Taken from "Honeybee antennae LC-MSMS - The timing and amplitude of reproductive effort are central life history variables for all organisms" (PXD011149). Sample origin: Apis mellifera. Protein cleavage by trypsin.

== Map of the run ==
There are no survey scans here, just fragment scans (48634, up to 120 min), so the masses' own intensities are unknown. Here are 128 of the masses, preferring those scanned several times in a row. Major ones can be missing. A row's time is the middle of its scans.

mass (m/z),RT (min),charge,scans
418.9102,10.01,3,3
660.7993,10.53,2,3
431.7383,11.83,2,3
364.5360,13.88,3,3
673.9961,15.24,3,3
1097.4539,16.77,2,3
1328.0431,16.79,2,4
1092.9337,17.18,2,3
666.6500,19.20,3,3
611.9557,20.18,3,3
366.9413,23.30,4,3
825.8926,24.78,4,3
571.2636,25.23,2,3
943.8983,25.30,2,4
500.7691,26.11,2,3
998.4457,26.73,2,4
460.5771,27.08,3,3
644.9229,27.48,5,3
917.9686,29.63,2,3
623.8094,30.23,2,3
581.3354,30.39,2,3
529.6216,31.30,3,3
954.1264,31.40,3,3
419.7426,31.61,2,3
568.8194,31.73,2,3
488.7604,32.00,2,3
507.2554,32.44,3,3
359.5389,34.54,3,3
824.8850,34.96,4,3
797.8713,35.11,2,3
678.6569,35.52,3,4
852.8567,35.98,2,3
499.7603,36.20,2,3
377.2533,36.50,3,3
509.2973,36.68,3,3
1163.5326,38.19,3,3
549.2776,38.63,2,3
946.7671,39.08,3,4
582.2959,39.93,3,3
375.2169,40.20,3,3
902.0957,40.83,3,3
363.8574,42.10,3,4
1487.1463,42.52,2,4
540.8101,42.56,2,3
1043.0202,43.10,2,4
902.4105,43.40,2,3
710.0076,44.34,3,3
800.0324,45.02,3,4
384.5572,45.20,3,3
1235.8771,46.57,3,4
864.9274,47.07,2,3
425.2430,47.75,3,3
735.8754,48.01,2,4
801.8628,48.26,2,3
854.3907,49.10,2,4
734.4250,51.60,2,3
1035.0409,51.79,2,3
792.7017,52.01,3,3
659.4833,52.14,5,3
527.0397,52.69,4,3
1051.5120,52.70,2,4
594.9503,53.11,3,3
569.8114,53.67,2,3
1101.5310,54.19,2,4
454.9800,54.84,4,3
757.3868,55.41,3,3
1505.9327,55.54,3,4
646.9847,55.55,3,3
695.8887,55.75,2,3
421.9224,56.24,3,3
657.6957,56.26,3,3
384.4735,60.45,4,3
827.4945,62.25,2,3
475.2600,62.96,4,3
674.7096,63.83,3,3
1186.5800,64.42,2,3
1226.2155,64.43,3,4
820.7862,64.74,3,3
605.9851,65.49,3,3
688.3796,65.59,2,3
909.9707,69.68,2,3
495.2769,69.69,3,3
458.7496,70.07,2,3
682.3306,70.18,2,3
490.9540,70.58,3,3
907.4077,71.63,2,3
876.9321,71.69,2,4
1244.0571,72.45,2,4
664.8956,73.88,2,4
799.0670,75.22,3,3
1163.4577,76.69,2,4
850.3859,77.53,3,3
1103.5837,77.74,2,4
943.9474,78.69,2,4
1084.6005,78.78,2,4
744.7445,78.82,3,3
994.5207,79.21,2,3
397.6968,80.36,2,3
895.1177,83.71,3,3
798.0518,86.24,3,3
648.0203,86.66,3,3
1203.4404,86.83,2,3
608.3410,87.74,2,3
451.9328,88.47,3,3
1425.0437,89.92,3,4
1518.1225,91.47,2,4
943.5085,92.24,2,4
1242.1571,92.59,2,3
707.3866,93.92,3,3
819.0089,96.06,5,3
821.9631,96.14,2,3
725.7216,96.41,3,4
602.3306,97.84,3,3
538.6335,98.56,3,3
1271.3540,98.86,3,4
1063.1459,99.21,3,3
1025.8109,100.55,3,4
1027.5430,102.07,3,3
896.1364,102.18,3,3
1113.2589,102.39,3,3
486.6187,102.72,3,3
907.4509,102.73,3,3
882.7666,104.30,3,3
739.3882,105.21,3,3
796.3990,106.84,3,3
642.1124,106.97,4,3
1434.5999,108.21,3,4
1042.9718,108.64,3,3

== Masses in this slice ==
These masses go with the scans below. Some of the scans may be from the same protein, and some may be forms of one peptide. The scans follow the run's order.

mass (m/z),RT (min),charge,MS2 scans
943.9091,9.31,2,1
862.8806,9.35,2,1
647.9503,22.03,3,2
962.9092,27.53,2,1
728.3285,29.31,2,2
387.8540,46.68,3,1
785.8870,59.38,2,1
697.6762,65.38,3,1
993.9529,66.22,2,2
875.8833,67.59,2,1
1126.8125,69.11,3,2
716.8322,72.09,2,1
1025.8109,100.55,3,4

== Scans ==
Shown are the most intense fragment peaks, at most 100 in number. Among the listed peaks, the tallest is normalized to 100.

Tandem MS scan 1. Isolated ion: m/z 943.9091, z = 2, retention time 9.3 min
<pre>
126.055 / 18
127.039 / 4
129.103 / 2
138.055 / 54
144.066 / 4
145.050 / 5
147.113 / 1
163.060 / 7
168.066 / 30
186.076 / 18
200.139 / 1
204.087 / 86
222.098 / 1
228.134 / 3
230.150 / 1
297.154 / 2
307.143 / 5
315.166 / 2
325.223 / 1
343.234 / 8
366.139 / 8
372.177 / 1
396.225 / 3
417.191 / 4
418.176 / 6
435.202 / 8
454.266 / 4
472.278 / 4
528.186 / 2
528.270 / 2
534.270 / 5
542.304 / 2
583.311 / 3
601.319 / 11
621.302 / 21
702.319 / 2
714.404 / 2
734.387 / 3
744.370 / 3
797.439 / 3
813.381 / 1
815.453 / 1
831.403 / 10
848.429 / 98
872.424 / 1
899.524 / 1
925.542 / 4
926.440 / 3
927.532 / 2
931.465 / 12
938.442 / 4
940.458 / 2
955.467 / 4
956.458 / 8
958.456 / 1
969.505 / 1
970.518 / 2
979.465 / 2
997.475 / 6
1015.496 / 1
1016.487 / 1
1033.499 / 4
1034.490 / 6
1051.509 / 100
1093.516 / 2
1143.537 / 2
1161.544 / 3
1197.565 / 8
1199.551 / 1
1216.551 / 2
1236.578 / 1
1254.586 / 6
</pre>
Interpreted peaks:
- y1, 147.113
- y2, 307.143
- y3, 435.202
- y4, 534.270
- y5, 621.302
- y6, 734.387
- b2, 228.134
- b3, 315.166
- b6, 702.319
- y1-H2O, 129.103
- y3-H2O, 417.191
- y3-NH3, 418.176
- b3-H2O, 297.154
- b4-H2O, 396.225
- a2, 200.139
- oxonium HexNAc fragment, 138.055
- oxonium HexNAc fragment, 144.066
- oxonium HexNAc-2H2O, 168.066
- oxonium HexNAc-H2O, 186.076
- oxonium HexNAc, 204.087
- oxonium HexHexNAc, 366.139
- Y0, 848.429
- Y1, 1051.509
- Y1+Fuc, 1197.565
- Y2, 1254.586
Top hit: N[+1038.3751]ISVQC[+57.0215]K
Certainty: 0.90

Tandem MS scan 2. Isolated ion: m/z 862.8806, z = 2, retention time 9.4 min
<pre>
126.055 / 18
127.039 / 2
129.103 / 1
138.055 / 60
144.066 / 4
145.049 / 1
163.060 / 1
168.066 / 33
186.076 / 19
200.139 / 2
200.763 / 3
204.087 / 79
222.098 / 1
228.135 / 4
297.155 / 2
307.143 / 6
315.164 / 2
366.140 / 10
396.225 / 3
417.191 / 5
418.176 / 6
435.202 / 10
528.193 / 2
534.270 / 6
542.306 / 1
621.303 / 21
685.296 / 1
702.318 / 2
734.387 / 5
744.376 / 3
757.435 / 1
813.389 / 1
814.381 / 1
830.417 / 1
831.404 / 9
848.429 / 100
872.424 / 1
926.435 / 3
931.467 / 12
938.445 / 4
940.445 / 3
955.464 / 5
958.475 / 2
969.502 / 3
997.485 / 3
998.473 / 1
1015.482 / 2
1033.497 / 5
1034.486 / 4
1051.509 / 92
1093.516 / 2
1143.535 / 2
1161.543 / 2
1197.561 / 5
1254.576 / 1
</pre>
Interpreted peaks:
- y2, 307.143
- y3, 435.202
- y4, 534.270
- y5, 621.303
- y6, 734.387
- b2, 228.135
- b3, 315.164
- b6, 702.318
- y1-H2O, 129.103
- y3-H2O, 417.191
- y3-NH3, 418.176
- b3-H2O, 297.155
- b4-H2O, 396.225
- b6-NH3, 685.296
- a2, 200.139
- oxonium HexNAc fragment, 138.055
- oxonium HexNAc fragment, 144.066
- oxonium HexNAc-2H2O, 168.066
- oxonium HexNAc-H2O, 186.076
- oxonium HexNAc, 204.087
- oxonium HexHexNAc, 366.140
- oxonium Hex2HexNAc, 528.193
- Y0, 848.429
- Y1, 1051.509
- Y1+Fuc, 1197.561
- Y2, 1254.576
Top hit: N[+876.3223]ISVQC[+57.0215]K
Certainty: 0.90

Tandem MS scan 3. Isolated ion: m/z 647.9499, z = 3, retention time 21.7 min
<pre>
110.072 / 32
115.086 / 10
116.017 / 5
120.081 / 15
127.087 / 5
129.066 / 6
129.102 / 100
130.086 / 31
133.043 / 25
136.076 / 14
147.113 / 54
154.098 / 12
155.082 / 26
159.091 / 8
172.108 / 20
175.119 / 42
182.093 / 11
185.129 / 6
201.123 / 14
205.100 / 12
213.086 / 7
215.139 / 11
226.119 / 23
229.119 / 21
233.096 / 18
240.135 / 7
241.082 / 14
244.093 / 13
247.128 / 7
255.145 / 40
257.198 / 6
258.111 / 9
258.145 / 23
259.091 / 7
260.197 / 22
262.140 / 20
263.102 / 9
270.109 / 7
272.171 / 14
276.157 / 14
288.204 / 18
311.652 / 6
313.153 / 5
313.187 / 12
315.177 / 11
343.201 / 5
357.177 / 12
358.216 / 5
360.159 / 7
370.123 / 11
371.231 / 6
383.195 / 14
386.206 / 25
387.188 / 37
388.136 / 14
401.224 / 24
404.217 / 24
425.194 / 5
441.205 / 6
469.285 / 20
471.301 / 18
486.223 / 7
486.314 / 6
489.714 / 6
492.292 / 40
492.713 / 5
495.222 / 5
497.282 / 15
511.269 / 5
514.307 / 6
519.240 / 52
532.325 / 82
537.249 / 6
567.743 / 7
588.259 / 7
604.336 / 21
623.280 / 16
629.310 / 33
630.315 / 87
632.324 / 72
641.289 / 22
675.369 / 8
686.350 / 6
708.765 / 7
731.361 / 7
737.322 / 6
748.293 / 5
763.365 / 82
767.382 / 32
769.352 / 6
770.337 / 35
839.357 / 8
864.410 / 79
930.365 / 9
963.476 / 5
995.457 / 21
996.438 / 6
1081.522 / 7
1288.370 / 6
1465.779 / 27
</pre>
Interpreted peaks:
- y1, 147.113
- y2, 276.157
- y3, 404.217
- y4, 519.240
- y5, 632.324
- y6, 763.365
- y7, 864.410
- y8, 995.457
- y1-H2O, 129.102
- y1-NH3, 130.086
- y2-H2O, 258.145
- y3-H2O, 386.206
- y3-NH3, 387.188
- y8-NH3++, 489.714
- b2-H2O, 182.093
- b3-NH3, 270.109
- b5-H2O, 511.269
- b6-NH3, 641.289
- b7-H2O, 769.352
- b7-NH3, 770.337
- b8-NH3, 930.365
- a2, 172.108
- internal LDQ, 357.177
- internal MLD, 360.159
- imm. C(cam), 133.043
Top hit: QASNKEEC[+57.0215]MTMLDQEK
Certainty: 0.99

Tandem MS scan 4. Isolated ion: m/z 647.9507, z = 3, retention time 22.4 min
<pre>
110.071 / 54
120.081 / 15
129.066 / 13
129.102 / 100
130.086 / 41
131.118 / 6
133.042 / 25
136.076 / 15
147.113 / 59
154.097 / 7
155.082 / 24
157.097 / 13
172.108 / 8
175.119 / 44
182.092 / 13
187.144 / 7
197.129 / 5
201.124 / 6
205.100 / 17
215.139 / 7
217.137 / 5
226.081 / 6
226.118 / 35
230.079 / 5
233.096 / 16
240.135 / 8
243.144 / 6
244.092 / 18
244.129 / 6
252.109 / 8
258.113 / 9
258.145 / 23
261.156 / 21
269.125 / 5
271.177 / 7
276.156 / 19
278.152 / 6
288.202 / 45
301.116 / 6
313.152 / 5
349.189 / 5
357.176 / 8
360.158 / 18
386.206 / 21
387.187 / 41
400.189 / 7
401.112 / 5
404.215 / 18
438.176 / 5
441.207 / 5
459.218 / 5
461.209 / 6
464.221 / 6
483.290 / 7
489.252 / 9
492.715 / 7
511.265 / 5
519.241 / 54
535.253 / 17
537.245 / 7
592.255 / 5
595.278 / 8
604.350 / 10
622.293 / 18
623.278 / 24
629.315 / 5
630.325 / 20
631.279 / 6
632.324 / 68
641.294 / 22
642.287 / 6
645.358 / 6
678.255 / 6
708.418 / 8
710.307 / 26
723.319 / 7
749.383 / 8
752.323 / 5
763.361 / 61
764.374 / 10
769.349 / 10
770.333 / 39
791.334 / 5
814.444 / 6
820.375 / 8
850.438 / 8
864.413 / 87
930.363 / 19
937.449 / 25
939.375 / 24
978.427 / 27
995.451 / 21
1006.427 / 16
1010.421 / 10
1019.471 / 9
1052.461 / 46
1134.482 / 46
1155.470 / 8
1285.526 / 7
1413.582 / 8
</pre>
Same precursor as scan 3. Shared peaks include that scan's y1, y2, y3, y4, y5, y6, y7 and y8.
Interpreted peaks:
- y1, 147.113
- y2, 276.156
- y3, 404.215
- y4, 519.241
- y5, 632.324
- y6, 763.361
- y7, 864.413
- y8, 995.451
- y11, 1413.582
- y1-H2O, 129.102
- y1-NH3, 130.086
- y2-H2O, 258.145
- y3-H2O, 386.206
- y3-NH3, 387.187
- y8-NH3, 978.427
- b2-H2O, 182.092
- b3-H2O, 269.125
- b5-H2O, 511.265
- b6-NH3, 641.294
- b7-H2O, 769.349
- b7-NH3, 770.333
- b8-NH3, 930.363
- a2, 172.108
- internal LDQ, 357.176
- internal MLD, 360.158
- internal SNKE, 459.218
- internal TMLD, 461.209
- imm. C(cam), 133.042
Top hit: QASNKEEC[+57.0215]MTMLDQEK
Certainty: 0.99

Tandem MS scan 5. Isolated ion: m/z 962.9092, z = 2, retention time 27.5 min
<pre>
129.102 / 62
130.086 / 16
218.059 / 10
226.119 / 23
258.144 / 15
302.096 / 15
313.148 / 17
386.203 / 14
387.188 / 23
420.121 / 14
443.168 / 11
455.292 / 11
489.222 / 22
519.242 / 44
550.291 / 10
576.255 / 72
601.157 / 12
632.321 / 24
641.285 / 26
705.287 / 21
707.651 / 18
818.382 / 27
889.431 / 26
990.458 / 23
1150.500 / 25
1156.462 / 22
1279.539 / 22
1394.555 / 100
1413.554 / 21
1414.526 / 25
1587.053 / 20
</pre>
Relative to scan 4, this peptide measures about 17.03 Da lighter. The peaks in common include that scan's y4, y5 and y11.
Interpreted peaks:
- y4, 519.242
- y5, 632.321
- y11, 1413.554
- b6, 641.285
- y1-H2O, 129.102
- y1-NH3, 130.086
- y2-H2O, 258.144
- y3-H2O, 386.203
- y3-NH3, 387.188
- y8-H2O++, 489.222
Top hit: [-17.0265]-QASNKEEC[+57.0215]MTMLDQEK
Certainty: 0.90
Looks chimeric with: GC[+57.0215]SDIDEC[+57.0215]TALESPC[+57.0215]GR, charge 2, m/z 963.89; its peaks: b2 218.059, b4 420.121, y5 576.255, y7 818.382, y10 1150.500, y11 1279.539

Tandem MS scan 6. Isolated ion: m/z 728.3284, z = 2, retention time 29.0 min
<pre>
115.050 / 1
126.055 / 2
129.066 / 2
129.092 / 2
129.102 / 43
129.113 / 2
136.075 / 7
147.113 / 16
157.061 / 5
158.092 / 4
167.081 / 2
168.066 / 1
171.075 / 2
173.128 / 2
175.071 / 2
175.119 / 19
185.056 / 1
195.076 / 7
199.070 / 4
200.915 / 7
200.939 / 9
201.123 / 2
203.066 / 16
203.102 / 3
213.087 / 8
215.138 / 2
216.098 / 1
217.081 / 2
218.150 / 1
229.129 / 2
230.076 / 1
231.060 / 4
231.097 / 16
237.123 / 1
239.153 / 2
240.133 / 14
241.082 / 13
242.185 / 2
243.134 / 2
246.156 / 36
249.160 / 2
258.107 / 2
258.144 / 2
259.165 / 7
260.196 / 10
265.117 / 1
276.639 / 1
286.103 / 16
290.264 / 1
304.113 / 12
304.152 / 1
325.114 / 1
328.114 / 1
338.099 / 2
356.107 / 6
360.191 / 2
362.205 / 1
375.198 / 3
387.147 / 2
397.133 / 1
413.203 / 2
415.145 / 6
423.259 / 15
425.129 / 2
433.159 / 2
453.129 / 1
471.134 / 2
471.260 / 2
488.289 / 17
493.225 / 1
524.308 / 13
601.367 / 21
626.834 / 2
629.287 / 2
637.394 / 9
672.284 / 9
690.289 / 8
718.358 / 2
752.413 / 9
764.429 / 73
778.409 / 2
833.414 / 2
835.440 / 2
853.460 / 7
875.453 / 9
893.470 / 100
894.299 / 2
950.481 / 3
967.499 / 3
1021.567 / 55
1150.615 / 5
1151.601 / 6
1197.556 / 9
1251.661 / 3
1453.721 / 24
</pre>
Interpreted peaks:
- y1, 147.113
- y2, 260.196
- y3, 423.259
- y4, 524.308
- y5, 637.394
- y6, 752.413
- y7, 853.460
- y8, 967.499
- y10, 1197.556
- y1-H2O, 129.102
- y2-H2O, 242.185
- y7-H2O, 835.440
- y8-NH3, 950.481
- b2-H2O, 241.082
- b3-H2O, 356.107
- b4-H2O, 471.134
- a2, 231.097
- imm. Y, 136.075
Top hit: EEDDNTDLTYLK
Certainty: 0.99
Looks chimeric with: SDTEKEYILEAR, charge 2, m/z 727.36; its peaks: y1 175.119, b2 203.066, y2 246.156, b3 304.113, y3 375.198, b4 433.159, y5 601.367, b6 690.289, y6 764.429, y7 893.470, y8 1021.567, y9 1150.615, y10 1251.661

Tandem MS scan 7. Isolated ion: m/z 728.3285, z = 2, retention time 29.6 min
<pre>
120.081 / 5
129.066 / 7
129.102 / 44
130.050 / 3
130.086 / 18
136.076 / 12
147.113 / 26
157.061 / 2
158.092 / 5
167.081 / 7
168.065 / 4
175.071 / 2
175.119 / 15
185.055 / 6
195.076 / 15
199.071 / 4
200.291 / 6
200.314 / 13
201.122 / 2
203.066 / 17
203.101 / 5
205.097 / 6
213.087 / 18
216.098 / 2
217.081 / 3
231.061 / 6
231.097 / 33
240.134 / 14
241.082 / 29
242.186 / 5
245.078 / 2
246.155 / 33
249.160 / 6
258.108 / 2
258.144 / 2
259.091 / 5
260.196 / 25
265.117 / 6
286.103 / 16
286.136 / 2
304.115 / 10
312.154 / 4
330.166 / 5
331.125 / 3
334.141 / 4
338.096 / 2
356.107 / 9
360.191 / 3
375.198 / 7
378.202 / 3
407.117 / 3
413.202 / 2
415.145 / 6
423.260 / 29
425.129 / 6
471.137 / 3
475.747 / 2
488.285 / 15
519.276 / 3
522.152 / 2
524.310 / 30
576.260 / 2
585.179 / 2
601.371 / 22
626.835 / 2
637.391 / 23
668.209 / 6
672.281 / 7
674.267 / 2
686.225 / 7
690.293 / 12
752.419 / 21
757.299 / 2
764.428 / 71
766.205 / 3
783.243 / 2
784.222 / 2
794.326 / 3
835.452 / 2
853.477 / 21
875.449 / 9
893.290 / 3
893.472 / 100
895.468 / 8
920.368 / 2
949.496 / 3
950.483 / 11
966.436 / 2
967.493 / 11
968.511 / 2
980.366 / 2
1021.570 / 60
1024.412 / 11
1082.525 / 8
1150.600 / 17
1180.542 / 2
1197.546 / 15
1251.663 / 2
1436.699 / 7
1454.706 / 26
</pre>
Same precursor as scan 6. Recurring here: that scan's y2, y3, y4, y5, y6, y7, y8 and y10.
Interpreted peaks:
- y1, 147.113
- y2, 260.196
- y3, 423.260
- y4, 524.310
- y5, 637.391
- y6, 752.419
- y7, 853.477
- y8, 967.493
- y9, 1082.525
- y10, 1197.546
- b2, 259.091
- y1-H2O, 129.102
- y1-NH3, 130.086
- y2-H2O, 242.186
- y7-H2O, 835.452
- y8-H2O, 949.496
- y8-NH3, 950.483
- y8-NH3++, 475.747
- y10-NH3, 1180.542
- b2-H2O, 241.082
- b3-H2O, 356.107
- b4-H2O, 471.137
- b5-H2O, 585.179
- b6-H2O, 686.225
- a2, 231.097
- internal TDL-H2O, 312.154
- internal TDL, 330.166
- internal DNT, 331.125
- internal LTY-H2O, 360.191
- internal LTY, 378.202
- imm. Y, 136.076
Top hit: EEDDNTDLTYLK
Certainty: 0.99
Looks chimeric with: SDTEKEYILEAR, charge 2, m/z 727.36; its peaks: y1 175.119, b2 203.066, y2 246.155, b3 304.115, y3 375.198, y4 488.285, b6 690.293, y6 764.428, y7 893.472, b8 966.436, y8 1021.570, y10 1251.663

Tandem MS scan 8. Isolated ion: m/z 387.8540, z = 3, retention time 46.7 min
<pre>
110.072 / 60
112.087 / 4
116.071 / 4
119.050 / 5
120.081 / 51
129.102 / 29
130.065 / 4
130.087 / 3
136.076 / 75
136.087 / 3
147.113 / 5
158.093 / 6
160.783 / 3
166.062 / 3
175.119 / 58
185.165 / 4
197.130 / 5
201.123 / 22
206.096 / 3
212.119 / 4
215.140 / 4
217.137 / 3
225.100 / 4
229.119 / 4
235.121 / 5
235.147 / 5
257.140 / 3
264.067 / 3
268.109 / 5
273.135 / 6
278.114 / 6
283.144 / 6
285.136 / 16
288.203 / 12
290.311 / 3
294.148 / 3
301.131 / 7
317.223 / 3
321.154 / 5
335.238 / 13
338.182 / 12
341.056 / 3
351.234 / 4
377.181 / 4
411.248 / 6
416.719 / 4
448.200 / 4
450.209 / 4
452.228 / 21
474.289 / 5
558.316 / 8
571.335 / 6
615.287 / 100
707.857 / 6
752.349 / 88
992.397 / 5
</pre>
Interpreted peaks:
- y1, 175.119
- y2, 338.182
- y3, 452.228
- y4, 615.287
- y5, 752.349
- y6++, 450.209
- y1-NH3, 158.093
- y2-NH3, 321.154
- a2, 235.147
- internal FH-CO, 257.140
- internal HY-CO, 273.135
- internal YN, 278.114
- internal FH, 285.136
- internal HY, 301.131
- internal YFH, 448.200
- imm. H, 110.072
- imm. R-NH3, 112.087
- imm. F, 120.081
- imm. Y, 136.076
Top hit: VYFHYNYR
Certainty: 0.99

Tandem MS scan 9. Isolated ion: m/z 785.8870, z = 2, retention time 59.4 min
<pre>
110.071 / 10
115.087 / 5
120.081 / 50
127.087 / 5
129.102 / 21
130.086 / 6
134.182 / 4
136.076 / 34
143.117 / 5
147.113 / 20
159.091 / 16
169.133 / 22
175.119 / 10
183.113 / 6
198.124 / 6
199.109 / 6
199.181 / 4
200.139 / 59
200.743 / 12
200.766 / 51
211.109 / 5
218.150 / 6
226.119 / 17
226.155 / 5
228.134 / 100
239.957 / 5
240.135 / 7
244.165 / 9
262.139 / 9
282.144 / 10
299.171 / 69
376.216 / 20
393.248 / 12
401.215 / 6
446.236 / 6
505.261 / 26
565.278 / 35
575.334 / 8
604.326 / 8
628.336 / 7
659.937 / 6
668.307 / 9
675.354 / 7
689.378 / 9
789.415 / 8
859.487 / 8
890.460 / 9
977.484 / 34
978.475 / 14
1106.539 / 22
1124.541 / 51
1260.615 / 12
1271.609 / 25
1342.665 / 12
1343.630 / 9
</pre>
Interpreted peaks:
- y1, 147.113
- y2, 262.139
- y5, 575.334
- y6, 689.378
- y8, 859.487
- y10, 1106.539
- y12, 1260.615
- y1-H2O, 129.102
- y1-NH3, 130.086
- imm. F, 120.081
- imm. Y, 136.076
Top hit: YFGPSC[+57.0215]AVNSLIDK
Certainty: 0.85
Looks chimeric with: NLAFFSTNAVEGTAK, charge 2, m/z 785.40; its peaks: y2 218.150, b2 228.134, b3 299.171, y4 376.216, b4 446.236, y5 505.261, y6 604.326, y10 977.484

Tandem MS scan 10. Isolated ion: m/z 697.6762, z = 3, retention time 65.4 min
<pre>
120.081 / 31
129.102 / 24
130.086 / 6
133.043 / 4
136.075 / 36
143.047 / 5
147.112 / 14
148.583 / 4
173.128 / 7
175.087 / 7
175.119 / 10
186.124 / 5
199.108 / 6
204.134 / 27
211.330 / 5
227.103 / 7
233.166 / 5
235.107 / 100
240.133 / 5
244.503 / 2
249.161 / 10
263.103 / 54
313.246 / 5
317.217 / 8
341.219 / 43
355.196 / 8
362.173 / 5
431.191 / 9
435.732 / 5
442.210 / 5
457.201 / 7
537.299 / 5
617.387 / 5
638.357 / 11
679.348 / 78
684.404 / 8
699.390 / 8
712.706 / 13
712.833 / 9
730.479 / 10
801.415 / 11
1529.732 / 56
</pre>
Interpreted peaks:
- y1, 147.112
- y2, 204.134
- y3, 317.217
- y5, 537.299
- y6, 638.357
- y7, 801.415
- y13, 1529.732
- b2, 263.103
- b3, 362.173
- y1-H2O, 129.102
- y1-NH3, 130.086
- y2-H2O, 186.124
- b4-H2O, 431.191
- a2, 235.107
- internal PE-CO, 199.108
- internal PE, 227.103
- internal PEK, 355.196
- imm. F, 120.081
- imm. Y, 136.075
Top hit: DFVSLPEKDQMYTGYLGK
Certainty: 0.99

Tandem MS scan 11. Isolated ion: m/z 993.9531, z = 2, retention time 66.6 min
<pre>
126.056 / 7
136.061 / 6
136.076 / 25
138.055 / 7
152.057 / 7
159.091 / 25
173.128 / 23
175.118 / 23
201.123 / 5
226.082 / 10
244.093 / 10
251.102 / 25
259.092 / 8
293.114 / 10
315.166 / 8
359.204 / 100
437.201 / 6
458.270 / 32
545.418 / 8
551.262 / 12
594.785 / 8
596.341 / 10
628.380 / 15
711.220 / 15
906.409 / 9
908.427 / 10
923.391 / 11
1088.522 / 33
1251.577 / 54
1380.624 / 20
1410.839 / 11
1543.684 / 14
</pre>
Interpreted peaks:
- y1, 175.118
- y3, 359.204
- y4, 458.270
- y6, 628.380
- y9, 1088.522
- y10, 1251.577
- y11, 1380.624
- y12, 1543.684
- b2, 201.123
- b3, 315.166
- a2, 173.128
- internal NE-H2O, 226.082
- internal NE, 244.093
- internal EY, 293.114
- imm. Y, 136.076
- imm. W, 159.091
Top hit: SINEYEYC[+57.0215]NWGIVPSR
Certainty: 0.99

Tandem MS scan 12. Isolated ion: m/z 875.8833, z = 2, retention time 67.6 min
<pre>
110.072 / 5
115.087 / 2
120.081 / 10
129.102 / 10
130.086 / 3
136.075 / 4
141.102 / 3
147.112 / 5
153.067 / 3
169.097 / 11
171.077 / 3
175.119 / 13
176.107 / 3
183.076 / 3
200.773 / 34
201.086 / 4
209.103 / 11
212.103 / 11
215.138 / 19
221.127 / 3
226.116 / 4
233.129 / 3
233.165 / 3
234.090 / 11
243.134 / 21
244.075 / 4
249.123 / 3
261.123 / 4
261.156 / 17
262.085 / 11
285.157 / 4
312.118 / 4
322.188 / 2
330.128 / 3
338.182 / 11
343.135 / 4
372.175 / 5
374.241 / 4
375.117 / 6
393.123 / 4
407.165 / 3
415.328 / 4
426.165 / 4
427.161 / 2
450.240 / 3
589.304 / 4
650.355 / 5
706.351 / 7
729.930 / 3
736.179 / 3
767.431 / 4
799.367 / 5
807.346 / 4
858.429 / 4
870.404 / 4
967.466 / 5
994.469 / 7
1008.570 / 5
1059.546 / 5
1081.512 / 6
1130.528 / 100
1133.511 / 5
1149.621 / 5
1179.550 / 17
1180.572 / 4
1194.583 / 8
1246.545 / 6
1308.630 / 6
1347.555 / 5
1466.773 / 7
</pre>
Interpreted peaks:
- y1, 175.119
- y2, 322.188
- y4, 450.240
- y7, 799.367
- y8, 870.404
- y10, 1130.528
- b2, 262.085
- b3, 393.123
- b2-H2O, 244.075
- b3-H2O, 375.117
- a2, 234.090
- imm. F, 120.081
- imm. Y, 136.075
Top hit: C[+57.0215]TMLDPYAGYEGAFR
Certainty: 0.99

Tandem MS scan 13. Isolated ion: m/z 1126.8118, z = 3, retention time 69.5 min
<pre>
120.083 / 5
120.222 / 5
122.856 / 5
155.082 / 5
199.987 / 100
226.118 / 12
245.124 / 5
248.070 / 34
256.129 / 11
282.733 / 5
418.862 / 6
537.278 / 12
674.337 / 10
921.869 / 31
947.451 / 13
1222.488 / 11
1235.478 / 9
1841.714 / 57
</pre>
Interpreted peaks:
- y5, 537.278
- y6, 674.337
- y8, 947.451
- y15++, 921.869
- b2, 248.070
- internal PGA, 226.118
- imm. F, 120.083
Top hit: SC[+57.0215]VPGALSTEYNTGVPYDNMC[+57.0215]DLC[+57.0215]HGASFR
Certainty: 0.60

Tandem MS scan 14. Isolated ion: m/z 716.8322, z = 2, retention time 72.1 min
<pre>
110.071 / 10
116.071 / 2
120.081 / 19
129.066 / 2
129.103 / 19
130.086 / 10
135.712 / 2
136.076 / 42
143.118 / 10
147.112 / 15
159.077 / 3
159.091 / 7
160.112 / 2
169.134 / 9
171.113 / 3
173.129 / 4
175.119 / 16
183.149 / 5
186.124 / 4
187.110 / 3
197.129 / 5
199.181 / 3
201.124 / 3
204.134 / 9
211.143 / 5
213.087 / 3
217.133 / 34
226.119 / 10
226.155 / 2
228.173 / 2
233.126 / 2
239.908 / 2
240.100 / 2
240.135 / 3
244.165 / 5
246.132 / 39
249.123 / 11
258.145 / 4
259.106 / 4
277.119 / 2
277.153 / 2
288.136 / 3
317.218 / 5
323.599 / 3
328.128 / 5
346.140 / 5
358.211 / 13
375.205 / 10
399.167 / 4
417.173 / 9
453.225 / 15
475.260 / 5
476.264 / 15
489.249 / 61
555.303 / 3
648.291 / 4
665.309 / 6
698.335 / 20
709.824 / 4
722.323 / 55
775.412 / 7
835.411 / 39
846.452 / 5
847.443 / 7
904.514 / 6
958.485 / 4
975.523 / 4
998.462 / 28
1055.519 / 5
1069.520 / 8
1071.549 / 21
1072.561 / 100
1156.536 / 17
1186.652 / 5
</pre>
Interpreted peaks:
- y1, 175.119
- y3, 453.225
- y5, 665.309
- y6, 722.323
- y7, 835.411
- y8, 998.462
- y9, 1069.520
- y10, 1156.536
- b2, 277.119
- y5-NH3, 648.291
- b2-H2O, 259.106
- b3-H2O, 346.140
- b4-H2O, 417.173
- a2, 249.123
- imm. F, 120.081
- imm. Y, 136.076
Top hit: EFSAYLGPDFMR
Certainty: 0.99

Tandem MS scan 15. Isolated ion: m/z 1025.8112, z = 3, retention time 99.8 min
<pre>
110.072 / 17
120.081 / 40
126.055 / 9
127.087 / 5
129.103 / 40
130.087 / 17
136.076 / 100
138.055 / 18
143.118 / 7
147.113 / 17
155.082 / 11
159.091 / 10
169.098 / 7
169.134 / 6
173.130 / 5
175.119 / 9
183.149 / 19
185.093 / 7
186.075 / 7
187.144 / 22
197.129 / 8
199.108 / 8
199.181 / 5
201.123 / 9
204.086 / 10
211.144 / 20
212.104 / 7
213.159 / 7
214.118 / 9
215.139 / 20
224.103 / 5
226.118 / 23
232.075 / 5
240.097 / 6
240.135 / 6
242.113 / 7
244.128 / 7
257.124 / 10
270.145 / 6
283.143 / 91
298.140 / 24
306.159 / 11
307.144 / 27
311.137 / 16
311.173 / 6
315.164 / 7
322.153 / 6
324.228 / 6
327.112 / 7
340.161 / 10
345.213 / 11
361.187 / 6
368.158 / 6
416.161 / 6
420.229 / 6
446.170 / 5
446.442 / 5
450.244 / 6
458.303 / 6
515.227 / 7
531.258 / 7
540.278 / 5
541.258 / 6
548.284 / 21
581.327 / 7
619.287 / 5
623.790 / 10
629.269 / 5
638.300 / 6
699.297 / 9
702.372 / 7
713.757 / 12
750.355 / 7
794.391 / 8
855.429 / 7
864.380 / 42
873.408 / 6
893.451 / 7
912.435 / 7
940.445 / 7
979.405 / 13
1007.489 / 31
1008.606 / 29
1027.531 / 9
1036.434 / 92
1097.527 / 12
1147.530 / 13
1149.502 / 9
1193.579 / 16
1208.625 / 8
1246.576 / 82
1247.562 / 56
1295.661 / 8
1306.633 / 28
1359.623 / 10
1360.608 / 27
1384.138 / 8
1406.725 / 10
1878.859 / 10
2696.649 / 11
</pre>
Interpreted peaks:
- y1, 147.113
- y2, 307.144
- y3, 420.229
- y4, 548.284
- y6, 750.355
- y7, 864.380
- y8, 979.405
- y9, 1036.434
- y10, 1149.502
- y11, 1246.576
- y11++, 623.790
- y12, 1360.608
- y16++, 940.445
- y19++, 1097.527
- b2, 311.137
- b3, 368.158
- y1-H2O, 129.103
- y1-NH3, 130.087
- y4-NH3, 531.258
- a2, 283.143
- a3, 340.161
- internal GP-CO, 127.087
- internal GP, 155.082
- internal SL-CO, 173.130
- internal PL-CO, 183.149
- internal PS, 185.093
- internal SL, 201.123
- internal PL, 211.144
- internal NP, 212.104
- internal VN, 214.118
- internal GPS-H2O, 224.103
- internal C[+57.0215]A, 232.075
- internal GPS, 242.113
- internal DK, 244.128
- internal NSL, 315.164
- internal PSC[+57.0215]A, 416.161
- internal PSC[+57.0215]AV, 515.227
- internal PSC[+57.0215]AVN, 629.269
- imm. F, 120.081
- imm. Y, 136.076
Top hit: YFGPSC[+57.0215]AVNSLIDKYNPLGDNSDQLC[+57.0215]K
Certainty: 0.99

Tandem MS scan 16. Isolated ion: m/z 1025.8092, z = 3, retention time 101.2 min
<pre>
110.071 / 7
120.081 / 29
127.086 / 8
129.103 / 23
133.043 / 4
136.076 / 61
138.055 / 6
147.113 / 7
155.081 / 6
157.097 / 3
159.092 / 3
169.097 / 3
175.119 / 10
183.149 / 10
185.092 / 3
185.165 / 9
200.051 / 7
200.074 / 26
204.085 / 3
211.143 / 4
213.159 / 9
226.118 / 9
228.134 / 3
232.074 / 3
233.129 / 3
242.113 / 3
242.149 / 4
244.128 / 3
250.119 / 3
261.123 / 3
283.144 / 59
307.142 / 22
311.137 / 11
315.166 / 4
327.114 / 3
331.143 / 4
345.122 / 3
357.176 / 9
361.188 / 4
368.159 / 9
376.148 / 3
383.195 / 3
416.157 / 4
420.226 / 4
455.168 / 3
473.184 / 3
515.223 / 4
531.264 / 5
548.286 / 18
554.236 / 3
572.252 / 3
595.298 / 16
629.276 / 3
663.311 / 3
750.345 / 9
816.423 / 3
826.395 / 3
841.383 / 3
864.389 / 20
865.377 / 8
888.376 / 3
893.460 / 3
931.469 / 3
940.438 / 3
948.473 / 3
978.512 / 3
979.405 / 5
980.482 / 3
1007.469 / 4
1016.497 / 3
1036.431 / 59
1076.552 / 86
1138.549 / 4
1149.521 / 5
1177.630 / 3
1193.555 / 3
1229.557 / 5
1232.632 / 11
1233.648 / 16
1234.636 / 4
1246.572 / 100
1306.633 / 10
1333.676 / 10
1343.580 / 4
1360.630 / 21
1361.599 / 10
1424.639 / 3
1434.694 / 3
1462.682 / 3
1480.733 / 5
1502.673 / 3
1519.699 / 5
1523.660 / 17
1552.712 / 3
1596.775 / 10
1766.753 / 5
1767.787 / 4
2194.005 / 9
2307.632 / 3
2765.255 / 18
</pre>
Same precursor as scan 15. Shared peaks include scan 15's y6, y7, y8, y9, y10, y11, y12 and y16++.
Interpreted peaks:
- y1, 147.113
- y2, 307.142
- y3, 420.226
- y4, 548.286
- y5, 663.311
- y6, 750.345
- y7, 864.389
- y8, 979.405
- y9, 1036.431
- y10, 1149.521
- y11, 1246.572
- y12, 1360.630
- y13, 1523.660
- y14++, 826.395
- y16++, 940.438
- y19, 2194.005
- y25, 2765.255
- b2, 311.137
- b3, 368.159
- b13, 1424.639
- y1-H2O, 129.103
- y4-NH3, 531.264
- y11-NH3, 1229.557
- y12-NH3, 1343.580
- y20-NH3++, 1138.549
- a2, 283.144
- internal GP-CO, 127.086
- internal GP, 155.081
- internal PS-CO, 157.097
- internal PL-CO, 183.149
- internal PS, 185.092
- internal PL, 211.143
- internal C[+57.0215]A, 232.074
- internal GPS, 242.113
- internal QL, 242.149
- internal DK, 244.128
- internal NSL, 315.166
- internal C[+57.0215]AV, 331.143
- internal PSC[+57.0215], 345.122
- internal DQL, 357.176
- internal PSC[+57.0215]A, 416.157
- internal PSC[+57.0215]AV, 515.223
- imm. F, 120.081
- imm. C(cam), 133.043
- imm. Y, 136.076
Top hit: YFGPSC[+57.0215]AVNSLIDKYNPLGDNSDQLC[+57.0215]K
Certainty: 0.99

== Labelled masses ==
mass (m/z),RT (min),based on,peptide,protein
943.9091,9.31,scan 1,N[+1038.3751]ISVQC[+57.0215]K,Melanotransferrin (A0A7M7R699)
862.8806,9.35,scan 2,N[+876.3223]ISVQC[+57.0215]K,Melanotransferrin (A0A7M7R699)
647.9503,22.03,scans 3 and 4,QASNKEEC[+57.0215]MTMLDQEK,Melanotransferrin (A0A7M7R699)
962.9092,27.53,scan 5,[-17.0265]-QASNKEEC[+57.0215]MTMLDQEK,Melanotransferrin (A0A7M7R699)
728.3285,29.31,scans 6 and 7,EEDDNTDLTYLK,Melanotransferrin (A0A7M7R699)
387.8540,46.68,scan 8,VYFHYNYR,Melanotransferrin (A0A7M7R699)
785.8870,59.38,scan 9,YFGPSC[+57.0215]AVNSLIDK,Melanotransferrin (A0A7M7R699)
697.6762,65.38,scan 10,DFVSLPEKDQMYTGYLGK,Melanotransferrin (A0A7M7R699)
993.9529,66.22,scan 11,SINEYEYC[+57.0215]NWGIVPSR,Melanotransferrin (A0A7M7R699)
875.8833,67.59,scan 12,C[+57.0215]TMLDPYAGYEGAFR,Melanotransferrin (A0A7M7R699)
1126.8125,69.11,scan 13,SC[+57.0215]VPGALSTEYNTGVPYDNMC[+57.0215]DLC[+57.0215]HGASFR (uncertain),"Melanotransferrin (A0A7M7R699), if the peptide is right"
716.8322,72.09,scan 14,EFSAYLGPDFMR,Melanotransferrin (A0A7M7R699)
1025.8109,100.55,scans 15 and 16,YFGPSC[+57.0215]AVNSLIDKYNPLGDNSDQLC[+57.0215]K,Melanotransferrin (A0A7M7R699)

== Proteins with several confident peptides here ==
- Scans 1, 2, 3, 4, 5, 6, 7, 8, 9, 10, 11, 12, 14, 15 and 16: 10 peptides of Melanotransferrin (413167, A0A7M7R699). These scans cover residues 55-85, 184-210, 221-235, 280-295, 423-440, 547-558 and 785-796 of its 829 residues. Scan 13 may belong here too.